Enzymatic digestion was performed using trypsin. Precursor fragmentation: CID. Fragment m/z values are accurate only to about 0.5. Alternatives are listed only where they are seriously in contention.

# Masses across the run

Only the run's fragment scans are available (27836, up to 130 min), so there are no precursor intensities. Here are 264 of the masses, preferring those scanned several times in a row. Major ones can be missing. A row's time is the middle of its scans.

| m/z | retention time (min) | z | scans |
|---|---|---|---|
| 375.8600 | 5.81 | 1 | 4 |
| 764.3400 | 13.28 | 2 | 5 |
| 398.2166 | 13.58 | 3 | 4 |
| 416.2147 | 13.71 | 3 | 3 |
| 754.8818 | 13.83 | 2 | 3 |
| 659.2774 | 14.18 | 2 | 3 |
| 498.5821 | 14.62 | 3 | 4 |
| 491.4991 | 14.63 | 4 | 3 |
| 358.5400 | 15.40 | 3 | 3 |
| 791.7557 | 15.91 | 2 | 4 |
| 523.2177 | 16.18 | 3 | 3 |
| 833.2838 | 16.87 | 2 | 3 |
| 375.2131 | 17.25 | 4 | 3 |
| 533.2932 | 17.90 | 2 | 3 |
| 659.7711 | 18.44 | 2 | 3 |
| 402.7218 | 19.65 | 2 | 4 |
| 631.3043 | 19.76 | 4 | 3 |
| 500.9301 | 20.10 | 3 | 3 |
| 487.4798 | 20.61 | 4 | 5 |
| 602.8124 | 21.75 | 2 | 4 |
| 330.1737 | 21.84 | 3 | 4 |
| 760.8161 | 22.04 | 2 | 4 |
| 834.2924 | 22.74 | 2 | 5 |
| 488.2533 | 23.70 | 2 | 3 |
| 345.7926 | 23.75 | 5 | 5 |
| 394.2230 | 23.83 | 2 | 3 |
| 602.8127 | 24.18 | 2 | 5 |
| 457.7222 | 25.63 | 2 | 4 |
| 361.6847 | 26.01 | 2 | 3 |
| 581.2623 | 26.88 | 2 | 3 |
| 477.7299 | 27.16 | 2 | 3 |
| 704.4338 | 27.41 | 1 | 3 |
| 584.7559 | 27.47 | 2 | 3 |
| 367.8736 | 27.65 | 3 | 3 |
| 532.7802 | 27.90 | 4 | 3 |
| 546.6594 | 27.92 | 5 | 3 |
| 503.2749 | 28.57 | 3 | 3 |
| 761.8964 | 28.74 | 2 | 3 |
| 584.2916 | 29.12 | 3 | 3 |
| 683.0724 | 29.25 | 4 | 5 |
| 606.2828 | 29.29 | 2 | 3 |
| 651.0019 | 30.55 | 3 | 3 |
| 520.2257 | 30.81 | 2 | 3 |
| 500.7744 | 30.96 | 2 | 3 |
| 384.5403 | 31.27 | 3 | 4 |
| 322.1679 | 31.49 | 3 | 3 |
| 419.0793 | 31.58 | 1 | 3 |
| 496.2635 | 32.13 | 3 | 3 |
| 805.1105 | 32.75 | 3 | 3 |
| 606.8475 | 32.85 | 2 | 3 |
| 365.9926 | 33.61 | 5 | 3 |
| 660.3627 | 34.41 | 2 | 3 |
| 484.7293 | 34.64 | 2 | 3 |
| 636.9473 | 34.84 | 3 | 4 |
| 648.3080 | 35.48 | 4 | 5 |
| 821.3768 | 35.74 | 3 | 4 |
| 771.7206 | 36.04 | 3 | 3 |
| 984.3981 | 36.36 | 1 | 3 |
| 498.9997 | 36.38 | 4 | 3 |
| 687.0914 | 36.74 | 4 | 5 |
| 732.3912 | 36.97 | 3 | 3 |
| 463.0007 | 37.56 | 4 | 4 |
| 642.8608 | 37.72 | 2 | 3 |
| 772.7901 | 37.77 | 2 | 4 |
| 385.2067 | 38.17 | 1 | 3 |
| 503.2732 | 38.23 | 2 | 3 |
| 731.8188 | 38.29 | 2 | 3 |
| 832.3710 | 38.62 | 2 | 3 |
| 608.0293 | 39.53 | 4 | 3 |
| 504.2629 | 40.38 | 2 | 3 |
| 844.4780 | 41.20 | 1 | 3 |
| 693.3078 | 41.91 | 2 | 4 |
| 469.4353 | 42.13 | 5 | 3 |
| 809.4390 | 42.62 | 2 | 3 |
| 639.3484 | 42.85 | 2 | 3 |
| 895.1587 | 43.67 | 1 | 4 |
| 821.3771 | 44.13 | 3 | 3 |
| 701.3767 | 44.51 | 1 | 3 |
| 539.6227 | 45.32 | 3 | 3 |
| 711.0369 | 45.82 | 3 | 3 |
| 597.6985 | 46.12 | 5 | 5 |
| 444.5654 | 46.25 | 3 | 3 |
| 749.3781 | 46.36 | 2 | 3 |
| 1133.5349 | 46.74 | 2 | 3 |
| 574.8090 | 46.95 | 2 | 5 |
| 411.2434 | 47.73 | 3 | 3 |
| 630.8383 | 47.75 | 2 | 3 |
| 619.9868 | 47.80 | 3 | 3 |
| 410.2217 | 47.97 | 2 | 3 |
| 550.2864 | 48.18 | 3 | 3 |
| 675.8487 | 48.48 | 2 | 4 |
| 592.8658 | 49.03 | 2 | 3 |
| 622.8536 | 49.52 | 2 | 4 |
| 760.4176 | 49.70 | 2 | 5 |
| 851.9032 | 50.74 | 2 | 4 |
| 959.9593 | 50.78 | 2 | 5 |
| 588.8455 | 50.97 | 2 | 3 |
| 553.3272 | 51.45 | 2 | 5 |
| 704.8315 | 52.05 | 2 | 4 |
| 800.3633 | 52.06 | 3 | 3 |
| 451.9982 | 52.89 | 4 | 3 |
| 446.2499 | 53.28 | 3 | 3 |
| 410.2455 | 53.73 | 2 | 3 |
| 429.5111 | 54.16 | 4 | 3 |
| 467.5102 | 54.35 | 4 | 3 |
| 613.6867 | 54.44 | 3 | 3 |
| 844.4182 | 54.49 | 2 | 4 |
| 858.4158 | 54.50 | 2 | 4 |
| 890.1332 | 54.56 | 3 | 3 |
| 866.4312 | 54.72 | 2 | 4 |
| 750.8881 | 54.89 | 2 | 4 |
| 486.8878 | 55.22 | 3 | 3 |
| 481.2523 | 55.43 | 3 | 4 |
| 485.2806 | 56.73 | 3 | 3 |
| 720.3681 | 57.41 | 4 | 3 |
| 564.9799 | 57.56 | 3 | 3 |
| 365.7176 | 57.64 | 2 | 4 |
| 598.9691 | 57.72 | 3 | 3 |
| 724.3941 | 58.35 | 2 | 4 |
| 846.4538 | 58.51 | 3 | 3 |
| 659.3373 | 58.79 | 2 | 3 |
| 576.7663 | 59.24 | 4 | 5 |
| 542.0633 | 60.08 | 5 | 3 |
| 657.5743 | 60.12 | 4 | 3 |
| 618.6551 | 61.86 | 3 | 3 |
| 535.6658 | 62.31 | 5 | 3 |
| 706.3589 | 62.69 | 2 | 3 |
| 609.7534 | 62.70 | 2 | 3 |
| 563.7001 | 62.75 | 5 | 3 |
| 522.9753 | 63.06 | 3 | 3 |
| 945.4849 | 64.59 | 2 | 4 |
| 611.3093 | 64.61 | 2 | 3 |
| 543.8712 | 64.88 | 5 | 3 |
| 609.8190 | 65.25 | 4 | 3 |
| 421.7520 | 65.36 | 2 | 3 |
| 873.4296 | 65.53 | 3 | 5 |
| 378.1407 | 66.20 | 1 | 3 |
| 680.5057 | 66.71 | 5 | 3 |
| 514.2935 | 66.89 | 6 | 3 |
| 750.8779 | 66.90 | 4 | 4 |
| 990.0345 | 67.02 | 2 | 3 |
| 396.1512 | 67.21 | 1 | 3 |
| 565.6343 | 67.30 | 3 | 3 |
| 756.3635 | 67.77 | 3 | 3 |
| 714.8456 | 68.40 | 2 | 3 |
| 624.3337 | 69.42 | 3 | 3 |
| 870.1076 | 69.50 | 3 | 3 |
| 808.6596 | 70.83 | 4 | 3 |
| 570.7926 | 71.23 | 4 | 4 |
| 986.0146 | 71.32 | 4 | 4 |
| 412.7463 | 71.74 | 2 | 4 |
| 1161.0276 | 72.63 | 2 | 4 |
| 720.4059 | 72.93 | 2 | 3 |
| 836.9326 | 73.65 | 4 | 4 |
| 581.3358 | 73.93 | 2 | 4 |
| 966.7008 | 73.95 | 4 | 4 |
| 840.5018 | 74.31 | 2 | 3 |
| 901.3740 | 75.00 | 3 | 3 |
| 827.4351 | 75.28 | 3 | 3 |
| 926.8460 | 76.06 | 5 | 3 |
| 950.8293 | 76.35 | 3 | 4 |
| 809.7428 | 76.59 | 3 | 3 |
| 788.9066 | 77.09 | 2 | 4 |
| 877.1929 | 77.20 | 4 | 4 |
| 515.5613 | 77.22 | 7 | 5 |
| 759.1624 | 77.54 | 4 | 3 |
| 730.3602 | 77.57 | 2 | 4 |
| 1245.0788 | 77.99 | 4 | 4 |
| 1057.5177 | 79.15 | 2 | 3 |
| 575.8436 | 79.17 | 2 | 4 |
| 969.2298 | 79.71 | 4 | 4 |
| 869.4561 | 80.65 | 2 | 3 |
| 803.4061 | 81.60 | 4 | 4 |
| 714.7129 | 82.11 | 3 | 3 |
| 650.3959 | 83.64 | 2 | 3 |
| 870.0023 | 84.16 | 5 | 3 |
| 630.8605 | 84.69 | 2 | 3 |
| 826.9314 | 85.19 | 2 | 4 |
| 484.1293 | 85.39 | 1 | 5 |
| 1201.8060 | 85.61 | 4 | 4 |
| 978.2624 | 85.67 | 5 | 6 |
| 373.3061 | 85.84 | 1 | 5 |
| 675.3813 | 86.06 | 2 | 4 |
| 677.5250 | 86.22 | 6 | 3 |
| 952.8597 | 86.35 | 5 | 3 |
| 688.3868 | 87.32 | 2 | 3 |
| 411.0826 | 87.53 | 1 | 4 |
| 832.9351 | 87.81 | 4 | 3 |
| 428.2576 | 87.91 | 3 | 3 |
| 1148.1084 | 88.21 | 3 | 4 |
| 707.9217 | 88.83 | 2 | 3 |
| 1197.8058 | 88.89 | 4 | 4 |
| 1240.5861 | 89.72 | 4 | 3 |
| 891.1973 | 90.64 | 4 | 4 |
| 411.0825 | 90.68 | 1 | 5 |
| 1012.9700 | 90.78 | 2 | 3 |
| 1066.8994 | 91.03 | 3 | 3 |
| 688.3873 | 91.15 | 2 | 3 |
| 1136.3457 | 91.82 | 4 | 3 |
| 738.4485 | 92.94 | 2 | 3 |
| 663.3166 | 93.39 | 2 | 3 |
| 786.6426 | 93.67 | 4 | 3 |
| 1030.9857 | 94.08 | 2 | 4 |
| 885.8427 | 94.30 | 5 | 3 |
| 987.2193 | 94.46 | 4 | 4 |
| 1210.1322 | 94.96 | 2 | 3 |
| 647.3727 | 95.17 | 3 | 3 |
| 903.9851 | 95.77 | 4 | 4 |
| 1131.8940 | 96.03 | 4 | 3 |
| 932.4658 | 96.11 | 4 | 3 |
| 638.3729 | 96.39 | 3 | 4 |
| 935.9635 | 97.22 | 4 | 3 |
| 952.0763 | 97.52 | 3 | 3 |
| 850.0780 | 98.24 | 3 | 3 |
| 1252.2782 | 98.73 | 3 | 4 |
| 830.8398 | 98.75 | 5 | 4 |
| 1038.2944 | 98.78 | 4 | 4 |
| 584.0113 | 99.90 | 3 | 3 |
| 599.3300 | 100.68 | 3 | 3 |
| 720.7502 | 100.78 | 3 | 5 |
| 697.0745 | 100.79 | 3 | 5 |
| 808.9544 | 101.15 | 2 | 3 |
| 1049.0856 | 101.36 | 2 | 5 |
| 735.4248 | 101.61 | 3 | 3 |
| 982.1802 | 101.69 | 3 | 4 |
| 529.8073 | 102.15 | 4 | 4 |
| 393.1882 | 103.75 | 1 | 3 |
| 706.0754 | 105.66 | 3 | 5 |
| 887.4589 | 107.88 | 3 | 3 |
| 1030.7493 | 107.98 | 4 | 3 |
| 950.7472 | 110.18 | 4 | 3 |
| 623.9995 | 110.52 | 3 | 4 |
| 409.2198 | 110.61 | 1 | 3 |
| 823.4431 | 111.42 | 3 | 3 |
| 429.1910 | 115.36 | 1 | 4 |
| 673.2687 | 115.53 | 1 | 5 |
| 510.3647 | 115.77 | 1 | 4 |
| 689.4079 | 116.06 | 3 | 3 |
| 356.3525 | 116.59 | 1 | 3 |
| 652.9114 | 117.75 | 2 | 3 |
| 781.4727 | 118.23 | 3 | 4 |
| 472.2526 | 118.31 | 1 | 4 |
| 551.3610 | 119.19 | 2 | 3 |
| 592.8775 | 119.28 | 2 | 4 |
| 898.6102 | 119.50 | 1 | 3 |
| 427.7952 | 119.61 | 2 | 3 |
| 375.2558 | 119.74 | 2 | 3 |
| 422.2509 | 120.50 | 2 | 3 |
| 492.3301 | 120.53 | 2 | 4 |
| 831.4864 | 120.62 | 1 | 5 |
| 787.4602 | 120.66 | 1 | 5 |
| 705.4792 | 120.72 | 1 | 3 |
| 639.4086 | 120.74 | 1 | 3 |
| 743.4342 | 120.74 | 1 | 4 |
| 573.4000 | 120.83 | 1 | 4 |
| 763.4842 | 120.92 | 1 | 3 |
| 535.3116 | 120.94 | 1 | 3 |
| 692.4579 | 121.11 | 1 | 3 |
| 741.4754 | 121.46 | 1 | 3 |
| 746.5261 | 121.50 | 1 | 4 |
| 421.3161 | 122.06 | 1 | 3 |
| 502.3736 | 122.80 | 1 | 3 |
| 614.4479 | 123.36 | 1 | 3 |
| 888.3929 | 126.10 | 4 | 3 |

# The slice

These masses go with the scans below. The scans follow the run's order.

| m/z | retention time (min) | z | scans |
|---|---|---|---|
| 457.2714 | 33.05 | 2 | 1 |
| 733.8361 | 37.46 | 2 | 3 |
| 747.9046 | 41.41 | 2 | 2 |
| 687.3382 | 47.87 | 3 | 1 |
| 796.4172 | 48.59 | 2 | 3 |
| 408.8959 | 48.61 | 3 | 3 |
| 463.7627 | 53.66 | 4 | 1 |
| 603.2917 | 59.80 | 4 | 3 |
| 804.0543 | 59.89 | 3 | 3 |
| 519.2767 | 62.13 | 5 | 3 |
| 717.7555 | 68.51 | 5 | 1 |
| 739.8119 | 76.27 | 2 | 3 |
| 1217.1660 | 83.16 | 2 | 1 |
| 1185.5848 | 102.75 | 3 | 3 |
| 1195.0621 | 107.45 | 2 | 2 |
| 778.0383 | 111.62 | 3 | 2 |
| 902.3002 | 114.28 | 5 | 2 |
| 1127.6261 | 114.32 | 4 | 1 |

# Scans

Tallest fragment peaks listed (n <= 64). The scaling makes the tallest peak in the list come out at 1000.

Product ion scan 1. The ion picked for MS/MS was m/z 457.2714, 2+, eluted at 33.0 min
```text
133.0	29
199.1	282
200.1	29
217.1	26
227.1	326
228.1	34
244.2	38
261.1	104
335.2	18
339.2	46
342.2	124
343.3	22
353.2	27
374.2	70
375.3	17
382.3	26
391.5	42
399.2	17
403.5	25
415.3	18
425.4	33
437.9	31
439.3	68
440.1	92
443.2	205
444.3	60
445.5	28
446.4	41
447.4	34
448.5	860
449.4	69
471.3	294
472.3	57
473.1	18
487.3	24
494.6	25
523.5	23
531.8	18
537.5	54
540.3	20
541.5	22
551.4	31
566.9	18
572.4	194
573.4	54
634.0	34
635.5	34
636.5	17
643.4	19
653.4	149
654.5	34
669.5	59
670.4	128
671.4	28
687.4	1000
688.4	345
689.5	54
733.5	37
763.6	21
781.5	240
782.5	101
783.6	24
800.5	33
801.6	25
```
Putative IDs:
- LLDTPIKN - 99%
Peak identities:
  133.0 y_1
  199.1 a_2
  227.1 b_2
  261.1 y_2
  342.2 b_3
  374.2 y_3
  375.3 y_3 M+1
  443.2 b_4
  444.3 b_4 M+1
  448.5 precursor-H2O++
  471.3 y_4
  472.3 y_4 M+1
  540.3 b_5
  572.4 y_5
  573.4 y_5 M+1
  635.5 b_6-H2O
  636.5 b_6-H2O M+1
  653.4 b_6
  654.5 b_6 M+1
  670.4 y_6-NH3
  671.4 y_6-NH3 M+1
  687.4 y_6
  688.4 y_6 M+1
  781.5 b_7
  782.5 b_7 M+1
  800.5 y_7

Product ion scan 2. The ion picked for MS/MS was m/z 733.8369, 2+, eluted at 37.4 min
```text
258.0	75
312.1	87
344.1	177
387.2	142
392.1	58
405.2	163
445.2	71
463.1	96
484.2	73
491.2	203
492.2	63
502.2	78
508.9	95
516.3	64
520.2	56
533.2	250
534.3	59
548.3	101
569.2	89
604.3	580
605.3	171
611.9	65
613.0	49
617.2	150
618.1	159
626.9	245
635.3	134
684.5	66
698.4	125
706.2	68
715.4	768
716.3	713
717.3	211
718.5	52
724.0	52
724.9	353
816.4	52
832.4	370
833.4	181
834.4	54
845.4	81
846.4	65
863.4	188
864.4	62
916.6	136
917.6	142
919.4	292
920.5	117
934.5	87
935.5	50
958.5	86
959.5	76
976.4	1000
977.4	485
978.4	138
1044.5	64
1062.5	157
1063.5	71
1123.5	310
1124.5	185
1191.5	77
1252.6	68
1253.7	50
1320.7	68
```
Putative IDs:
- VDEFGSVEAQEEK - 99%
Peak identities:
  258.0 y_2-H2O
  344.1 b_3
  387.2 y_3-H2O
  405.2 y_3
  463.1 a_4
  491.2 b_4
  492.2 b_4 M+1
  516.3 y_4-NH3
  520.2 a_5
  533.2 y_4
  534.3 y_4 M+1
  548.3 b_5
  604.3 y_5
  605.3 y_5 M+1
  617.2 b_6-H2O
  626.9 y_11++
  635.3 b_6
  684.5 y_12++
  724.9 precursor-H2O++
  832.4 y_7
  833.4 y_7 M+1
  845.4 b_8-H2O
  863.4 b_8
  864.4 b_8 M+1
  919.4 y_8
  920.5 y_8 M+1
  934.5 b_9
  935.5 b_9 M+1
  958.5 y_9-H2O
  976.4 y_9
  977.4 y_9 M+1
  1044.5 b_10-H2O
  1062.5 b_10
  1063.5 b_10 M+1
  1123.5 y_10
  1124.5 y_10 M+1
  1191.5 b_11
  1252.6 y_11
  1253.7 y_11 M+1
  1320.7 b_12

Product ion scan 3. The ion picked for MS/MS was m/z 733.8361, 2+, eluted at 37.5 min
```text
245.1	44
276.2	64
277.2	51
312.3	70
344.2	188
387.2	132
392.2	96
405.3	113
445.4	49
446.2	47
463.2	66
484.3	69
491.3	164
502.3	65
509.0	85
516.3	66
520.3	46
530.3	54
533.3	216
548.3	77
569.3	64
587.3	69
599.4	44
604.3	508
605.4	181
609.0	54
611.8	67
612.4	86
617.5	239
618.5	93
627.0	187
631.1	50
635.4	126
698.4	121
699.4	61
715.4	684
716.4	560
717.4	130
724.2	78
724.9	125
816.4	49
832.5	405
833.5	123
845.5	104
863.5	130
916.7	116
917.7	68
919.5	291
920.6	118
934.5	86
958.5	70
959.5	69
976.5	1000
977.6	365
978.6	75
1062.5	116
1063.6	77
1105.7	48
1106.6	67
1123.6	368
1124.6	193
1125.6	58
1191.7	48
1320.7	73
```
The same precursor as scan 2 and at about the same time. Recurring here: that scan's y_3, y_4, y_5, y_7, y_8, y_9, y_10 and y_11++.
Putative IDs:
- VDEFGSVEAQEEK - 99%
Peak identities:
  276.2 y_2
  344.2 b_3
  387.2 y_3-H2O
  405.3 y_3
  463.2 a_4
  491.3 b_4
  516.3 y_4-NH3
  520.3 a_5
  530.3 b_5-H2O
  533.3 y_4
  548.3 b_5
  587.3 y_5-NH3
  604.3 y_5
  605.4 y_5 M+1
  627.0 y_11++
  635.4 b_6
  715.4 y_6-H2O
  724.9 precursor-H2O++
  832.5 y_7
  833.5 y_7 M+1
  845.5 b_8-H2O
  863.5 b_8
  919.5 y_8
  920.6 y_8 M+1
  934.5 b_9
  958.5 y_9-H2O
  976.5 y_9
  977.6 y_9 M+1
  1062.5 b_10
  1063.6 b_10 M+1
  1105.7 y_10-H2O
  1106.6 y_10-NH3
  1123.6 y_10
  1124.6 y_10 M+1
  1191.7 b_11
  1320.7 b_12

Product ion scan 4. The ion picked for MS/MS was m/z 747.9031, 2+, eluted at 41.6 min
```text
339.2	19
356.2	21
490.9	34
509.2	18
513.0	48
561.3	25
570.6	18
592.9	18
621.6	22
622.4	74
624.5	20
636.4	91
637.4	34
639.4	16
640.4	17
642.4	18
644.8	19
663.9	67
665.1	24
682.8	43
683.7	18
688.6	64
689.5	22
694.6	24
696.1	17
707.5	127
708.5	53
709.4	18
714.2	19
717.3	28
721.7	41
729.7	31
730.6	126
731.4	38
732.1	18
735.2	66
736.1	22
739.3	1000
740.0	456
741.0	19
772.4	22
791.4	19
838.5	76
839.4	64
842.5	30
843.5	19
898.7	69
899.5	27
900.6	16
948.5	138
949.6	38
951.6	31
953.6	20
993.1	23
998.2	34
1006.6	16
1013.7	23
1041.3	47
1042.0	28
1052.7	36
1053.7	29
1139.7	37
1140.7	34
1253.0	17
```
Putative IDs:
- QNLSTLMAPTYKK - 99%
Peak identities:
  339.2 b_3-NH3
  356.2 b_3
  636.4 y_5
  637.4 y_5 M+1
  639.4 b_6-H2O
  707.5 y_6
  708.5 y_6 M+1
  739.3 precursor-H2O++
  838.5 y_7
  842.5 b_8-NH3
  843.5 b_8-NH3 M+1
  951.6 y_8
  1052.7 y_9
  1053.7 y_9 M+1
  1139.7 y_10
  1140.7 y_10 M+1

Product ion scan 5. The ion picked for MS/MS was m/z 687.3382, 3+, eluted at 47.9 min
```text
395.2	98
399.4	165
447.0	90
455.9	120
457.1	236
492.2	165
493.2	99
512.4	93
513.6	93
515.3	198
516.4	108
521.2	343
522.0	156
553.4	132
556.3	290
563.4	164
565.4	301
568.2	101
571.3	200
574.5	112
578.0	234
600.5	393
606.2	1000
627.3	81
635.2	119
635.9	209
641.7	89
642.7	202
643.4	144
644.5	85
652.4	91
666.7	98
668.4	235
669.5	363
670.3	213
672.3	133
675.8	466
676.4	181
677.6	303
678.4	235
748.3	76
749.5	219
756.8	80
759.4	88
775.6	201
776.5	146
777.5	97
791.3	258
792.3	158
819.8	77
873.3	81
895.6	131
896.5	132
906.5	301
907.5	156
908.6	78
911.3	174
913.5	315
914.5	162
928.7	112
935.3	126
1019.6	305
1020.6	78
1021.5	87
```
Putative IDs:
- EDLRYVHQLDNNASVMR - 99%
Peak identities:
  492.2 y_4
  521.2 b_8++
  563.4 y_5
  574.5 y_10++
  578.0 b_9++
  606.2 y_15+++
  677.6 y_6
  749.5 b_12++
  759.4 b_6-NH3
  791.3 y_7
  792.3 y_7 M+1
  896.5 b_7-NH3
  906.5 y_8
  907.5 y_8 M+1
  913.5 b_7
  914.5 b_7 M+1
  1019.6 y_9
  1020.6 y_9 M+1

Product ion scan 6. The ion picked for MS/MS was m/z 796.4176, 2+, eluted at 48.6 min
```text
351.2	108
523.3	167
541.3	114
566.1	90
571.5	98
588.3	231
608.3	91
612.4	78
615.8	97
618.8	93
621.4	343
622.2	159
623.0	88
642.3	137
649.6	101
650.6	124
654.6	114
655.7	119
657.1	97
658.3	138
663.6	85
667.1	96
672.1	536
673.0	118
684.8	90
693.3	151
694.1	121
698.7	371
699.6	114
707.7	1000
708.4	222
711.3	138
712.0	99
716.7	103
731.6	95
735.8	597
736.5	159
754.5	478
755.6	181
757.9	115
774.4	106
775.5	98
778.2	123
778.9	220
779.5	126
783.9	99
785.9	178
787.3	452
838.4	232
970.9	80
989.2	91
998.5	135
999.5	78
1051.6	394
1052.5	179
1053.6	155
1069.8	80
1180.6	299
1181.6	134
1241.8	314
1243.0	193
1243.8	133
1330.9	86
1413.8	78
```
Putative IDs:
- LGLKEGRPFSGVTAC[Carbamidomethyl] - 99%
Peak identities:
  351.2 y_3
  523.3 b_5-H2O
  541.3 b_5
  612.4 b_12-H2O++
  621.4 b_12++
  672.1 b_13++
  707.7 b_14++
  736.5 b_7-H2O
  754.5 b_7
  755.6 b_7 M+1
  787.3 precursor-H2O++
  838.4 y_8
  998.5 b_9
  999.5 b_9 M+1
  1051.6 y_10
  1052.5 y_10 M+1
  1180.6 y_11
  1181.6 y_11 M+1
  1241.8 b_12
  1413.8 b_14

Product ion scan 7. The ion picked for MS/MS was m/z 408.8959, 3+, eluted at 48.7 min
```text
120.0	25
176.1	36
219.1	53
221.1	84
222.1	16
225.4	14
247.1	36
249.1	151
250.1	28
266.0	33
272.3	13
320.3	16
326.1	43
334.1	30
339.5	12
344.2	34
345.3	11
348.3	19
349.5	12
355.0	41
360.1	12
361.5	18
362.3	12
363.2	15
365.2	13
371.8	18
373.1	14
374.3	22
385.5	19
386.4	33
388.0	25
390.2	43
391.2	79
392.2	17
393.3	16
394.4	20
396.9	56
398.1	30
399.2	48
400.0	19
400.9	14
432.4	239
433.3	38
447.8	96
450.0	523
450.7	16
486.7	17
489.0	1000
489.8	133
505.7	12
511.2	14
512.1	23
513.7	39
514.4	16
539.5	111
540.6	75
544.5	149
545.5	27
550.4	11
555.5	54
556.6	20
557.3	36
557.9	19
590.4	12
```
Putative IDs:
- FTIADKVGFAR - 99%
Peak identities:
  221.1 a_2
  249.1 b_2
  334.1 a_3
  344.2 b_3-H2O
  396.9 y_7++
  432.4 y_8++
  450.0 y_4
  489.0 y_9++
  539.5 y_10++

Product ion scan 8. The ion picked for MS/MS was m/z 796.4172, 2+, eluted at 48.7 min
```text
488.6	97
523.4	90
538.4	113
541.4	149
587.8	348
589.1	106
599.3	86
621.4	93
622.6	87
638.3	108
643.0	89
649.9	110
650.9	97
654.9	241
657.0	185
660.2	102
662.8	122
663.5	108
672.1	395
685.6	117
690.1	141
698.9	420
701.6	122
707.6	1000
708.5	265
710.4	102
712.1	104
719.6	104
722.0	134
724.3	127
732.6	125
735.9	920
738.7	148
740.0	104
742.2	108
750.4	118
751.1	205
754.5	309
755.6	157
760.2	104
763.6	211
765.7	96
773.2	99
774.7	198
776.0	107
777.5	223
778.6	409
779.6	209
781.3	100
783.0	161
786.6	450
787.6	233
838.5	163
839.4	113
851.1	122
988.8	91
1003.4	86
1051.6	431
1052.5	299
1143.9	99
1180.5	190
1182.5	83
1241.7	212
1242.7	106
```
The same precursor as scan 6 and at about the same time. Recurring here: scan 6's b_5, b_7, b_12, b_13++, b_14++, y_8, y_10 and y_11.
Putative IDs:
- LGLKEGRPFSGVTAC[Carbamidomethyl] - 99%
Peak identities:
  523.4 b_5-H2O
  541.4 b_5
  654.9 y_12++
  672.1 b_13++
  707.6 b_14++
  740.0 y_14++
  754.5 b_7
  755.6 b_7 M+1
  838.5 y_8
  839.4 y_8 M+1
  1051.6 y_10
  1052.5 y_10 M+1
  1180.5 y_11
  1241.7 b_12
  1242.7 b_12 M+1

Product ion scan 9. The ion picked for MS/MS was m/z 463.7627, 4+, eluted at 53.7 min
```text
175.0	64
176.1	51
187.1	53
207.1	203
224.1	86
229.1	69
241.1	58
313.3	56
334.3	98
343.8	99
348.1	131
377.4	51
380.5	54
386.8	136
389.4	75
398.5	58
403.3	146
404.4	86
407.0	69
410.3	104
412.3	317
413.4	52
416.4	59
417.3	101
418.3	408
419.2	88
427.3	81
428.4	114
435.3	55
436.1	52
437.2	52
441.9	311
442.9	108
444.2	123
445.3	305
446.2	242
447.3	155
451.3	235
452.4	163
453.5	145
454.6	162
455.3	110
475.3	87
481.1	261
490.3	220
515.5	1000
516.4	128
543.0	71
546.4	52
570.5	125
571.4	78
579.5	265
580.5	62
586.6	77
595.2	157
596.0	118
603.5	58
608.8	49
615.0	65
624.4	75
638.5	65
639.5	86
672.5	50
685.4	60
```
Putative IDs:
- VKALPDAQFEVVHSLAK - 98%
Peak identities:
  386.8 y_10+++
  412.3 b_4 or b_8++
  418.3 y_4
  419.2 y_4 M+1
  441.9 y_8++
  515.5 y_9++
  579.5 y_10++
  615.0 y_11++
  624.4 b_6
  672.5 y_12++

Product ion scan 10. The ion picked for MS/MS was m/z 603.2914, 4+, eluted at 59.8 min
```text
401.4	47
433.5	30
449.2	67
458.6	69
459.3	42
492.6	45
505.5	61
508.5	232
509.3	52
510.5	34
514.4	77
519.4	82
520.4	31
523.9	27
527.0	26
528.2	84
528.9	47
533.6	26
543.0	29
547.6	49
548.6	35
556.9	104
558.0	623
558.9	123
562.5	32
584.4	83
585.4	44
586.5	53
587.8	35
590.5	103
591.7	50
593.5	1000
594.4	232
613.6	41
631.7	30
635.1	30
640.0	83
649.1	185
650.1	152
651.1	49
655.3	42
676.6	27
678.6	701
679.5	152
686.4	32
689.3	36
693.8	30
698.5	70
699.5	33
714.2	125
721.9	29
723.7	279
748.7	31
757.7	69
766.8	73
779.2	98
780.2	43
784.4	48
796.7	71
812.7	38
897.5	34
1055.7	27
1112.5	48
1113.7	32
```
Putative IDs:
- LEYRGYDSAGLAVVDAEGHMTR - 99%
Peak identities:
  508.5 y_9++
  528.2 b_9++
  556.9 b_10++
  558.0 y_10++
  584.4 y_5-NH3 or y_11-H2O++
  593.5 y_11++
  640.0 b_12-H2O++
  649.1 b_12++
  678.6 y_13++
  698.5 b_13++
  714.2 y_14++
  723.7 y_20+++
  897.5 b_7
  1112.5 b_10
  1113.7 b_10 M+1

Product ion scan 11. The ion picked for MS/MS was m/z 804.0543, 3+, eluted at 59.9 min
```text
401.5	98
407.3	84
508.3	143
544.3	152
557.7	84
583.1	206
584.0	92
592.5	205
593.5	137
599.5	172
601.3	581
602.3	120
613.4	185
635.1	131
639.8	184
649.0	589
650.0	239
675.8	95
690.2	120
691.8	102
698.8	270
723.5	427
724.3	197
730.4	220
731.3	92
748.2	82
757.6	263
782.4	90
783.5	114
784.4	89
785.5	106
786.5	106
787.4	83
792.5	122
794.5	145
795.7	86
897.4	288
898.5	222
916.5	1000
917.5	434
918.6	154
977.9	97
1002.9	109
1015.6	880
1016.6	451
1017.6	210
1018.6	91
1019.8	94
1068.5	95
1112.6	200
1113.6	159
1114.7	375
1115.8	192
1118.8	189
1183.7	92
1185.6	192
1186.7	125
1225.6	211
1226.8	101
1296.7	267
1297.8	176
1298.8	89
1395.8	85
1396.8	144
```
Same neutral mass as scan 10, at another charge and at about the same time. Recurring here: that scan's b_10, b_12++, y_9++ and y_20+++.
Putative IDs:
- LEYRGYDSAGLAVVDAEGHMTR - 99%
Peak identities:
  401.5 y_7++
  407.3 y_3
  508.3 y_9++
  544.3 y_4
  601.3 y_5
  613.4 b_11++
  649.0 b_12++
  723.5 y_20+++
  730.4 y_6
  731.3 y_6 M+1
  748.2 b_14++
  757.6 y_15++
  782.4 b_6
  783.5 y_7-H2O
  916.5 y_8
  917.5 y_8 M+1
  1002.9 b_19++ or y_19++
  1015.6 y_9
  1016.6 y_9 M+1
  1112.6 b_10
  1113.6 b_10 M+1
  1114.7 y_10
  1115.8 y_10 M+1
  1118.8 b_21++
  1185.6 y_11
  1186.7 y_11 M+1
  1225.6 b_11
  1226.8 b_11 M+1
  1296.7 b_12
  1297.8 b_12 M+1
  1395.8 b_13

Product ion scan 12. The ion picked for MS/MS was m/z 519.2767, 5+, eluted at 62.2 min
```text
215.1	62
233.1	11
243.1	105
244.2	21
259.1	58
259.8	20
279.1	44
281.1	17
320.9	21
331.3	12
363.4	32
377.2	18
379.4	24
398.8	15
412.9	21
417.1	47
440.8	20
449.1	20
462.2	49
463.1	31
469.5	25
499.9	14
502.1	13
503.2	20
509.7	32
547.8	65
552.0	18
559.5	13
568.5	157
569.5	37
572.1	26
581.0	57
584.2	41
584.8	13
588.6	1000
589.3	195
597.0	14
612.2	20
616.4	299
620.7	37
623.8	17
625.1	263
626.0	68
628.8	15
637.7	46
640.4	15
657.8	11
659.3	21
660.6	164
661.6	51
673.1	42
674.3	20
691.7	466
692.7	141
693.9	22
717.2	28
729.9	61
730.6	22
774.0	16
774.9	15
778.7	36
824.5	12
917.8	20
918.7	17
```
Putative IDs:
- LEYDPNRSANIALVLYKDGERR - 99%
Peak identities:
  215.1 a_2
  243.1 b_2
  568.5 y_9++
  625.1 y_10++
  660.6 y_11++
  691.7 y_18+++
  717.2 y_12++

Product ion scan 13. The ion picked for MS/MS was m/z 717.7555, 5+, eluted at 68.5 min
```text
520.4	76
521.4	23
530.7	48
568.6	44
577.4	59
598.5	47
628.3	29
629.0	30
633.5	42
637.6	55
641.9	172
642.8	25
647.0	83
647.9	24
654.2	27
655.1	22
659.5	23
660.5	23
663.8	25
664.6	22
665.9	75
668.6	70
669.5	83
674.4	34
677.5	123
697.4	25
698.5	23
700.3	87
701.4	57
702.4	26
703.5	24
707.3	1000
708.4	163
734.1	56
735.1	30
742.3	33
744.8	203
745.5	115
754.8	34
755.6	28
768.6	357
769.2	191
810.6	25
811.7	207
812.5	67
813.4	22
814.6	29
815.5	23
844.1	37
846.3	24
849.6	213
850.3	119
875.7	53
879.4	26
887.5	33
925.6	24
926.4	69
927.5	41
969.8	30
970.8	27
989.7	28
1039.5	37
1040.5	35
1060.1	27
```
Putative IDs:
- LDRWEPELNEAIPNDERDTTMPAAMATTLRK - 90%
Peak identities:
  641.9 b_10++
  677.5 b_11++
  700.3 b_5
  707.3 y_19+++
  744.8 y_20+++
  768.6 y_21+++
  811.7 y_22+++
  849.6 y_23+++
  926.4 b_7
  927.5 b_7 M+1

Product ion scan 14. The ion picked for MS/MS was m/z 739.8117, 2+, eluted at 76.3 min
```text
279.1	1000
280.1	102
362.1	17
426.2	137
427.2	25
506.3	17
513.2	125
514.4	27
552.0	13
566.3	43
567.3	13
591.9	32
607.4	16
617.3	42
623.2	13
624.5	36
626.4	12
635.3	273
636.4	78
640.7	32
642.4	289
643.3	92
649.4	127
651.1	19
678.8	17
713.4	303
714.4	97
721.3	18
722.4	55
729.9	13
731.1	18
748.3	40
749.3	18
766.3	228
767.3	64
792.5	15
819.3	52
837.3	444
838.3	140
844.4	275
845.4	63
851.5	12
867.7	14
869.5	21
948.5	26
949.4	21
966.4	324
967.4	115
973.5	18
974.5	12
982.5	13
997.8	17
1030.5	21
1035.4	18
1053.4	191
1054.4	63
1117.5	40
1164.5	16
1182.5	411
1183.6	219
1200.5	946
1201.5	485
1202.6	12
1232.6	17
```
Putative IDs:
- FVDSGEMAESFPY - 99%
Peak identities:
  279.1 y_2
  426.2 y_3
  427.2 y_3 M+1
  513.2 y_4
  514.4 y_4 M+1
  617.3 b_6-H2O
  635.3 b_6
  636.4 b_6 M+1
  642.4 y_5
  643.3 y_5 M+1
  713.4 y_6
  714.4 y_6 M+1
  748.3 b_7-H2O
  749.3 b_7-H2O M+1
  766.3 b_7
  767.3 b_7 M+1
  819.3 b_8-H2O
  837.3 b_8
  838.3 b_8 M+1
  844.4 y_7
  845.4 y_7 M+1
  948.5 b_9-H2O
  966.4 b_9
  967.4 b_9 M+1
  1030.5 y_9
  1053.4 b_10
  1054.4 b_10 M+1
  1117.5 y_10
  1182.5 b_11-H2O
  1183.6 b_11-H2O M+1
  1200.5 b_11
  1201.5 b_11 M+1

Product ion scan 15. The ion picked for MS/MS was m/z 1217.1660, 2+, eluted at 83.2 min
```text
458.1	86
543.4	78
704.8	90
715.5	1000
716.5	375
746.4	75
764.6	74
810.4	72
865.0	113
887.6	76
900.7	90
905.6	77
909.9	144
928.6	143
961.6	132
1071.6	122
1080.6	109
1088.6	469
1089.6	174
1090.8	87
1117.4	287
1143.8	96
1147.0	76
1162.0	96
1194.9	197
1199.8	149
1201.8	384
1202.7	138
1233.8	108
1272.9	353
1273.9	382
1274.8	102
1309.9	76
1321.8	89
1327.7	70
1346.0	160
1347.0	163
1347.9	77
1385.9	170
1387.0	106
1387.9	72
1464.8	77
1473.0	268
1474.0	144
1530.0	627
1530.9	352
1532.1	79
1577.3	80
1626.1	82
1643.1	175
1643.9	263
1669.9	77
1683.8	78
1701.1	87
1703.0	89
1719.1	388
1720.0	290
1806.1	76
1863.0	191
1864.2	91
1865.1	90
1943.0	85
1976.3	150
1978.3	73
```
Putative IDs:
- LSKELGYLGSLAIC[Carbamidomethyl]NVPGSSLVR - 99%
Peak identities:
  715.5 y_7
  716.5 y_7 M+1
  887.6 b_8-NH3
  928.6 y_9
  961.6 b_9
  1071.6 y_10-NH3
  1088.6 y_10
  1089.6 y_10 M+1
  1117.4 y_21++
  1143.8 b_11-H2O
  1201.8 y_11
  1202.7 y_11 M+1
  1272.9 y_12
  1346.0 b_13
  1347.0 b_13 M+1
  1385.9 y_13
  1387.0 y_13 M+1
  1473.0 y_14
  1474.0 y_14 M+1
  1530.0 y_15
  1530.9 y_15 M+1
  1643.1 y_16
  1701.1 b_16-H2O
  1719.1 b_16
  1720.0 b_16 M+1
  1806.1 y_17
  1863.0 y_18
  1864.2 y_18 M+1
  1976.3 y_19

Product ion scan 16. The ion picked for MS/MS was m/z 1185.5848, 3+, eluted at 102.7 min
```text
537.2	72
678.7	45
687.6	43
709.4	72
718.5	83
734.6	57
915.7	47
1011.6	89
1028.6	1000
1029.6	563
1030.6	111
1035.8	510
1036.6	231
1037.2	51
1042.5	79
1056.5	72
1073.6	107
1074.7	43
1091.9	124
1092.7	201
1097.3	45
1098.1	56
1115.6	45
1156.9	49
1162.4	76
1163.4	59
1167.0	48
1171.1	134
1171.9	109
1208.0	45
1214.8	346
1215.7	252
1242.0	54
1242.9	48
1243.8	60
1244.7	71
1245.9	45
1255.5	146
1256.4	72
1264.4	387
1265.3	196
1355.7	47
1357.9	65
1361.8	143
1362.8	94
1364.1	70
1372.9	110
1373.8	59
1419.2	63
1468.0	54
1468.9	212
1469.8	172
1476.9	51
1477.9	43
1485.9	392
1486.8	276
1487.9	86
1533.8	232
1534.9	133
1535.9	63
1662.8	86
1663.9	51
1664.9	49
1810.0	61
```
Putative IDs:
- QATEDRLTSAK[Acetyl]ELPYFEGDFWPNVLEESIK - 90%
Peak identities:
  718.5 y_6
  915.7 b_8
  1011.6 b_17++ or y_9-NH3
  1028.6 y_9
  1029.6 y_9 M+1
  1035.8 y_17++
  1056.5 b_10-NH3
  1073.6 b_10
  1074.7 b_10 M+1
  1091.9 y_18++
  1156.9 y_19++
  1171.1 b_20++
  1214.8 y_10
  1215.7 y_10 M+1
  1242.0 y_20++
  1243.8 b_11
  1264.4 b_21++
  1355.7 b_12-NH3
  1361.8 y_11
  1362.8 y_11 M+1
  1372.9 b_12
  1373.8 b_12 M+1
  1468.9 b_13-NH3
  1469.8 b_13-NH3 M+1
  1476.9 y_12
  1477.9 y_12 M+1
  1485.9 b_13
  1486.8 b_13 M+1
  1533.8 y_13
  1534.9 y_13 M+1
  1662.8 y_14
  1663.9 y_14 M+1
  1810.0 y_15

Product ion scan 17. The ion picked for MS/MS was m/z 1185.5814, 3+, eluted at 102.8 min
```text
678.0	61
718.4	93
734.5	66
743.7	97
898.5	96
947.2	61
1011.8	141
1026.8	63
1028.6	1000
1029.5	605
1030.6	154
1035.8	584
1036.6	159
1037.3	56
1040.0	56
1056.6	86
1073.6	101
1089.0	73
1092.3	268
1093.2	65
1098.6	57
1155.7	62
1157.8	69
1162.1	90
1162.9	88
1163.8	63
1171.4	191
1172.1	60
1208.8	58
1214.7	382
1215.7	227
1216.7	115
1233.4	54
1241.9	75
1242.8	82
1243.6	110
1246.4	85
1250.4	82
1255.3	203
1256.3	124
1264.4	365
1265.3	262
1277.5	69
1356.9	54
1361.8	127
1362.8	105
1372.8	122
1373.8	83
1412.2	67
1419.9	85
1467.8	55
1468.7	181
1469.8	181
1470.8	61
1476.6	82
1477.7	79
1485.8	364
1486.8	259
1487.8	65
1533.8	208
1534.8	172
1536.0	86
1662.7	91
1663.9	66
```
The same precursor as scan 16 and at about the same time. Recurring here: that scan's y_6, y_9, y_10, y_11, y_13, y_17++, y_18++ and y_20++.
Putative IDs:
- QATEDRLTSAK[Acetyl]ELPYFEGDFWPNVLEESIK - 90%
Peak identities:
  718.4 y_6
  743.7 b_13++
  898.5 b_8-NH3
  947.2 b_16++
  1011.8 b_17++
  1028.6 y_9
  1029.5 y_9 M+1
  1035.8 y_17++
  1040.0 b_18++
  1056.6 b_10-NH3
  1073.6 b_10
  1092.3 y_18++
  1162.1 b_20-H2O++
  1171.4 b_20++
  1214.7 y_10
  1215.7 y_10 M+1
  1241.9 y_20++
  1243.6 b_11
  1255.3 b_21-H2O++
  1264.4 b_21++
  1361.8 y_11
  1362.8 y_11 M+1
  1372.8 b_12
  1373.8 b_12 M+1
  1467.8 b_13-H2O
  1468.7 b_13-NH3
  1469.8 b_13-NH3 M+1
  1485.8 b_13
  1486.8 b_13 M+1
  1533.8 y_13
  1534.8 y_13 M+1

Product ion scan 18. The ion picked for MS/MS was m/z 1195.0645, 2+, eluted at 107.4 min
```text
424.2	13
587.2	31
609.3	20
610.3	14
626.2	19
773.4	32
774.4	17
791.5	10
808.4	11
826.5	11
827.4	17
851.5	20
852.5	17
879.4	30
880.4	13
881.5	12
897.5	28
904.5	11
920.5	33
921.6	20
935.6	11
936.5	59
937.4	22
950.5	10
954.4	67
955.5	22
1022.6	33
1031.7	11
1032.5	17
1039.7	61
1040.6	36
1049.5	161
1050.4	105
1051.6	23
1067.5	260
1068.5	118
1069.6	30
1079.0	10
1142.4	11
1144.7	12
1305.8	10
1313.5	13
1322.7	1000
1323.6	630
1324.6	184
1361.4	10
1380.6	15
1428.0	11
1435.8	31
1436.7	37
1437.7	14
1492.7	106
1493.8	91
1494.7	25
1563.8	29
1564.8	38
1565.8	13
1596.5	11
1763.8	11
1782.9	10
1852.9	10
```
Putative IDs:
- YWFESLAGIPC[Carbamidomethyl]DVEIASEFR - 90%
Peak identities:
  609.3 y_5
  773.4 y_14-H2O++
  808.4 b_6-H2O
  826.5 b_6
  851.5 y_7
  879.4 b_7-H2O
  880.4 b_7-H2O M+1
  897.5 b_7
  936.5 b_8-H2O
  950.5 y_8
  954.4 b_8
  955.5 b_8 M+1
  1039.7 a_9
  1049.5 b_9-H2O
  1050.4 b_9-H2O M+1
  1067.5 b_9
  1068.5 b_9 M+1
  1322.7 y_11
  1323.6 y_11 M+1
  1435.8 y_12
  1492.7 y_13
  1493.8 y_13 M+1
  1563.8 y_14

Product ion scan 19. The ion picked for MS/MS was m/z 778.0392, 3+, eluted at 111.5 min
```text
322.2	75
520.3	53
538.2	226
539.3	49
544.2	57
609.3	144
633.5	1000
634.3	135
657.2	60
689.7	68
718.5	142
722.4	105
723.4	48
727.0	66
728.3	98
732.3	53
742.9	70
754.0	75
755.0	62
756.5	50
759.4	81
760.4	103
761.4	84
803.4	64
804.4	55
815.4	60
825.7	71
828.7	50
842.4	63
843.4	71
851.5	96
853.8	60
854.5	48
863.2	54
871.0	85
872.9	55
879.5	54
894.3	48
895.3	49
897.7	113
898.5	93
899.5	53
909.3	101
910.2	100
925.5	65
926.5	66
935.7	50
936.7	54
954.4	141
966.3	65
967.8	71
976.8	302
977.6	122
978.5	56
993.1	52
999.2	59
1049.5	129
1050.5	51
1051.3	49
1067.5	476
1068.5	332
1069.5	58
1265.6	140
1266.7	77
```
Against scan 18, the neutral mass is about 57.02 Da lighter. Shared peaks include that scan's b_8, b_9, y_5 and y_7. Shifted by that mass: that scan's y_11 to 1265.6.
Putative IDs:
- YWFESLAGIPCDVEIASEFR - 99%
Peak identities:
  520.3 y_4-H2O
  538.2 y_4
  539.3 y_4 M+1
  609.3 y_5
  633.5 y_11++
  718.5 y_13++
  722.4 y_6
  723.4 y_6 M+1
  732.3 b_13-H2O++
  754.0 y_14++
  851.5 y_7
  879.5 b_7-H2O
  954.4 b_8
  1049.5 b_9-H2O
  1050.5 b_9-H2O M+1
  1067.5 b_9
  1068.5 b_9 M+1
  1265.6 y_11
  1266.7 y_11 M+1

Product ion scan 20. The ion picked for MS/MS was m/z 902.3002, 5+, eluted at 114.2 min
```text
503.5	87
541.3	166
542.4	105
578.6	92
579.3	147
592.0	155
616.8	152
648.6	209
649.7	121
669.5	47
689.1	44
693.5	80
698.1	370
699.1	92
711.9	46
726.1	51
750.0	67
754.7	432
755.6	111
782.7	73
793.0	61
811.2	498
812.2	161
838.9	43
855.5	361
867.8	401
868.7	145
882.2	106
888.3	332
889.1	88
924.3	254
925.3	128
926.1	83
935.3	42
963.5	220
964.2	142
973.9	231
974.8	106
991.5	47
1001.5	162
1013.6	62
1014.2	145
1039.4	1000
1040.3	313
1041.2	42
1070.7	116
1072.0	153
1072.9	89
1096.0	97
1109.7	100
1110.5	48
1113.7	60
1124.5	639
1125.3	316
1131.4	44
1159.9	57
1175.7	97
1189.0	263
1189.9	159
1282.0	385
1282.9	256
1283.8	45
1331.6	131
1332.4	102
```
Putative IDs:
- ERAGHTC[Carbamidomethyl]EAAVIVILILVWEGIPLSLADKLYSELTETLRK - 90%
Peak identities:
  592.0 b_11++
  648.6 b_12++
  698.1 b_13++
  750.0 y_20+++
  754.7 b_20+++ or b_14++
  793.0 y_21+++
  811.2 b_22+++ or b_15++
  867.8 b_16++
  888.3 y_23+++
  924.3 b_8-NH3 or b_17++
  963.5 y_25+++
  1039.4 y_18++
  1124.5 y_20++
  1131.4 b_20++
  1189.0 y_21++
  1282.0 y_22++
  1331.6 y_23++

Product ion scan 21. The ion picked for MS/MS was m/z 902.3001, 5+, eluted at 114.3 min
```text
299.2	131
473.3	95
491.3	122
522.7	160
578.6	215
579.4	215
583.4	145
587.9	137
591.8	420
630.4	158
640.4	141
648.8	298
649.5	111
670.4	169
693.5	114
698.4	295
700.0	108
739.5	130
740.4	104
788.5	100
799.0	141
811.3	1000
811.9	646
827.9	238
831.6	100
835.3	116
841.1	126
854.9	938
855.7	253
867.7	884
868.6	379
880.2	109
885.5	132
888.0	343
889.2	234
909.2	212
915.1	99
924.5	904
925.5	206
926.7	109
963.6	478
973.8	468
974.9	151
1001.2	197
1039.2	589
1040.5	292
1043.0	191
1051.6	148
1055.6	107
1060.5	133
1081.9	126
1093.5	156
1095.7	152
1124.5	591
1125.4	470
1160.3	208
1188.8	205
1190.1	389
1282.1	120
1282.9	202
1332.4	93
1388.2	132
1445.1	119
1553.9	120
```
Same precursor as scan 20 and at about the same time. The peaks in common include scan 20's b_11++, b_16++, y_18++, y_20++, y_21++, y_23+++ and y_25+++.
Putative IDs:
- ERAGHTC[Carbamidomethyl]EAAVIVILILVWEGIPLSLADKLYSELTETLRK - 90%
Peak identities:
  591.8 b_11++
  811.3 b_22+++ or b_15++
  854.9 y_22+++
  867.7 b_16++
  888.0 y_23+++
  924.5 b_17++ or b_8-NH3
  963.6 y_25+++
  973.8 b_18++
  1001.2 y_26+++
  1039.2 y_18++
  1095.7 y_19++
  1124.5 y_20++
  1188.8 y_21++
  1190.1 y_32+++
  1388.2 y_24++

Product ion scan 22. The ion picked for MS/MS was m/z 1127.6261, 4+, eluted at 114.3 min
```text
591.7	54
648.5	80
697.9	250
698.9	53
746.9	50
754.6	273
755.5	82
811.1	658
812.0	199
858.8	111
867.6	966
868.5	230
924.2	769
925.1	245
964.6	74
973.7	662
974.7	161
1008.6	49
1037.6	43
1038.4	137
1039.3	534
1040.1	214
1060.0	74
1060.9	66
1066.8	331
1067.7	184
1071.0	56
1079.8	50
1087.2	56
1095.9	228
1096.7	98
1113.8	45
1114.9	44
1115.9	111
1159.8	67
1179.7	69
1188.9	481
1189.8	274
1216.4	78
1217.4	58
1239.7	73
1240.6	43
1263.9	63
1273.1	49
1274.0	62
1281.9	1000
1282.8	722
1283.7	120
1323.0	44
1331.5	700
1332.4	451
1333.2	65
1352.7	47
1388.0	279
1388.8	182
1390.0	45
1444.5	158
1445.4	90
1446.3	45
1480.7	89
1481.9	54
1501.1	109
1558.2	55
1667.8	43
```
The same neutral mass as scan 20, in a different charge state and at about the same time. The peaks in common include that scan's b_11++, b_12++, b_13++, b_16++, y_18++, y_21++, y_22++ and y_23++.
Putative IDs:
- ERAGHTC[Carbamidomethyl]EAAVIVILILVWEGIPLSLADKLYSELTETLRK - 90%
Peak identities:
  591.7 b_11++
  648.5 b_12++
  697.9 b_13++
  754.6 b_14++ or b_20+++
  811.1 b_15++ or b_22+++
  867.6 b_16++
  924.2 b_17++
  973.7 b_18++
  1039.3 y_18++
  1066.8 b_19++
  1095.9 y_19++
  1159.8 b_21++
  1179.7 y_21-H2O++
  1188.9 y_21++
  1216.4 b_22++
  1239.7 y_10
  1240.6 y_10 M+1
  1281.9 y_22++
  1331.5 y_23++
  1352.7 y_11
  1388.0 y_24++
  1444.5 y_25++
  1480.7 y_12
  1481.9 y_12 M+1
  1501.1 y_26++

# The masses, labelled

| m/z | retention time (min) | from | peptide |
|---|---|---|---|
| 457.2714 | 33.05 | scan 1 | LLDTPIKN |
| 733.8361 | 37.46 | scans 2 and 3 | VDEFGSVEAQEEK |
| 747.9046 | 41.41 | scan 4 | QNLSTLMAPTYKK |
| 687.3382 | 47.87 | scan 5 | EDLRYVHQLDNNASVMR |
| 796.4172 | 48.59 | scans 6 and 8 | LGLKEGRPFSGVTAC[Carbamidomethyl] |
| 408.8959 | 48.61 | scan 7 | FTIADKVGFAR |
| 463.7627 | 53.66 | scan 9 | VKALPDAQFEVVHSLAK |
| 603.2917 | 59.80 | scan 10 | LEYRGYDSAGLAVVDAEGHMTR |
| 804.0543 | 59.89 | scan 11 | LEYRGYDSAGLAVVDAEGHMTR |
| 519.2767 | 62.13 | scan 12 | LEYDPNRSANIALVLYKDGERR |
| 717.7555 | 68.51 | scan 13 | LDRWEPELNEAIPNDERDTTMPAAMATTLRK |
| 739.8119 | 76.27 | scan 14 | FVDSGEMAESFPY |
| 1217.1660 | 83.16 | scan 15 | LSKELGYLGSLAIC[Carbamidomethyl]NVPGSSLVR |
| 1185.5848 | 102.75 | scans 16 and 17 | QATEDRLTSAK[Acetyl]ELPYFEGDFWPNVLEESIK |
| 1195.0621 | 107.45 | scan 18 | YWFESLAGIPC[Carbamidomethyl]DVEIASEFR |
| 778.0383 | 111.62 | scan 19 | YWFESLAGIPCDVEIASEFR |
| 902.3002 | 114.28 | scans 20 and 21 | ERAGHTC[Carbamidomethyl]EAAVIVILILVWEGIPLSLADKLYSELTETLRK |
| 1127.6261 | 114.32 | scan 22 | ERAGHTC[Carbamidomethyl]EAAVIVILILVWEGIPLSLADKLYSELTETLRK |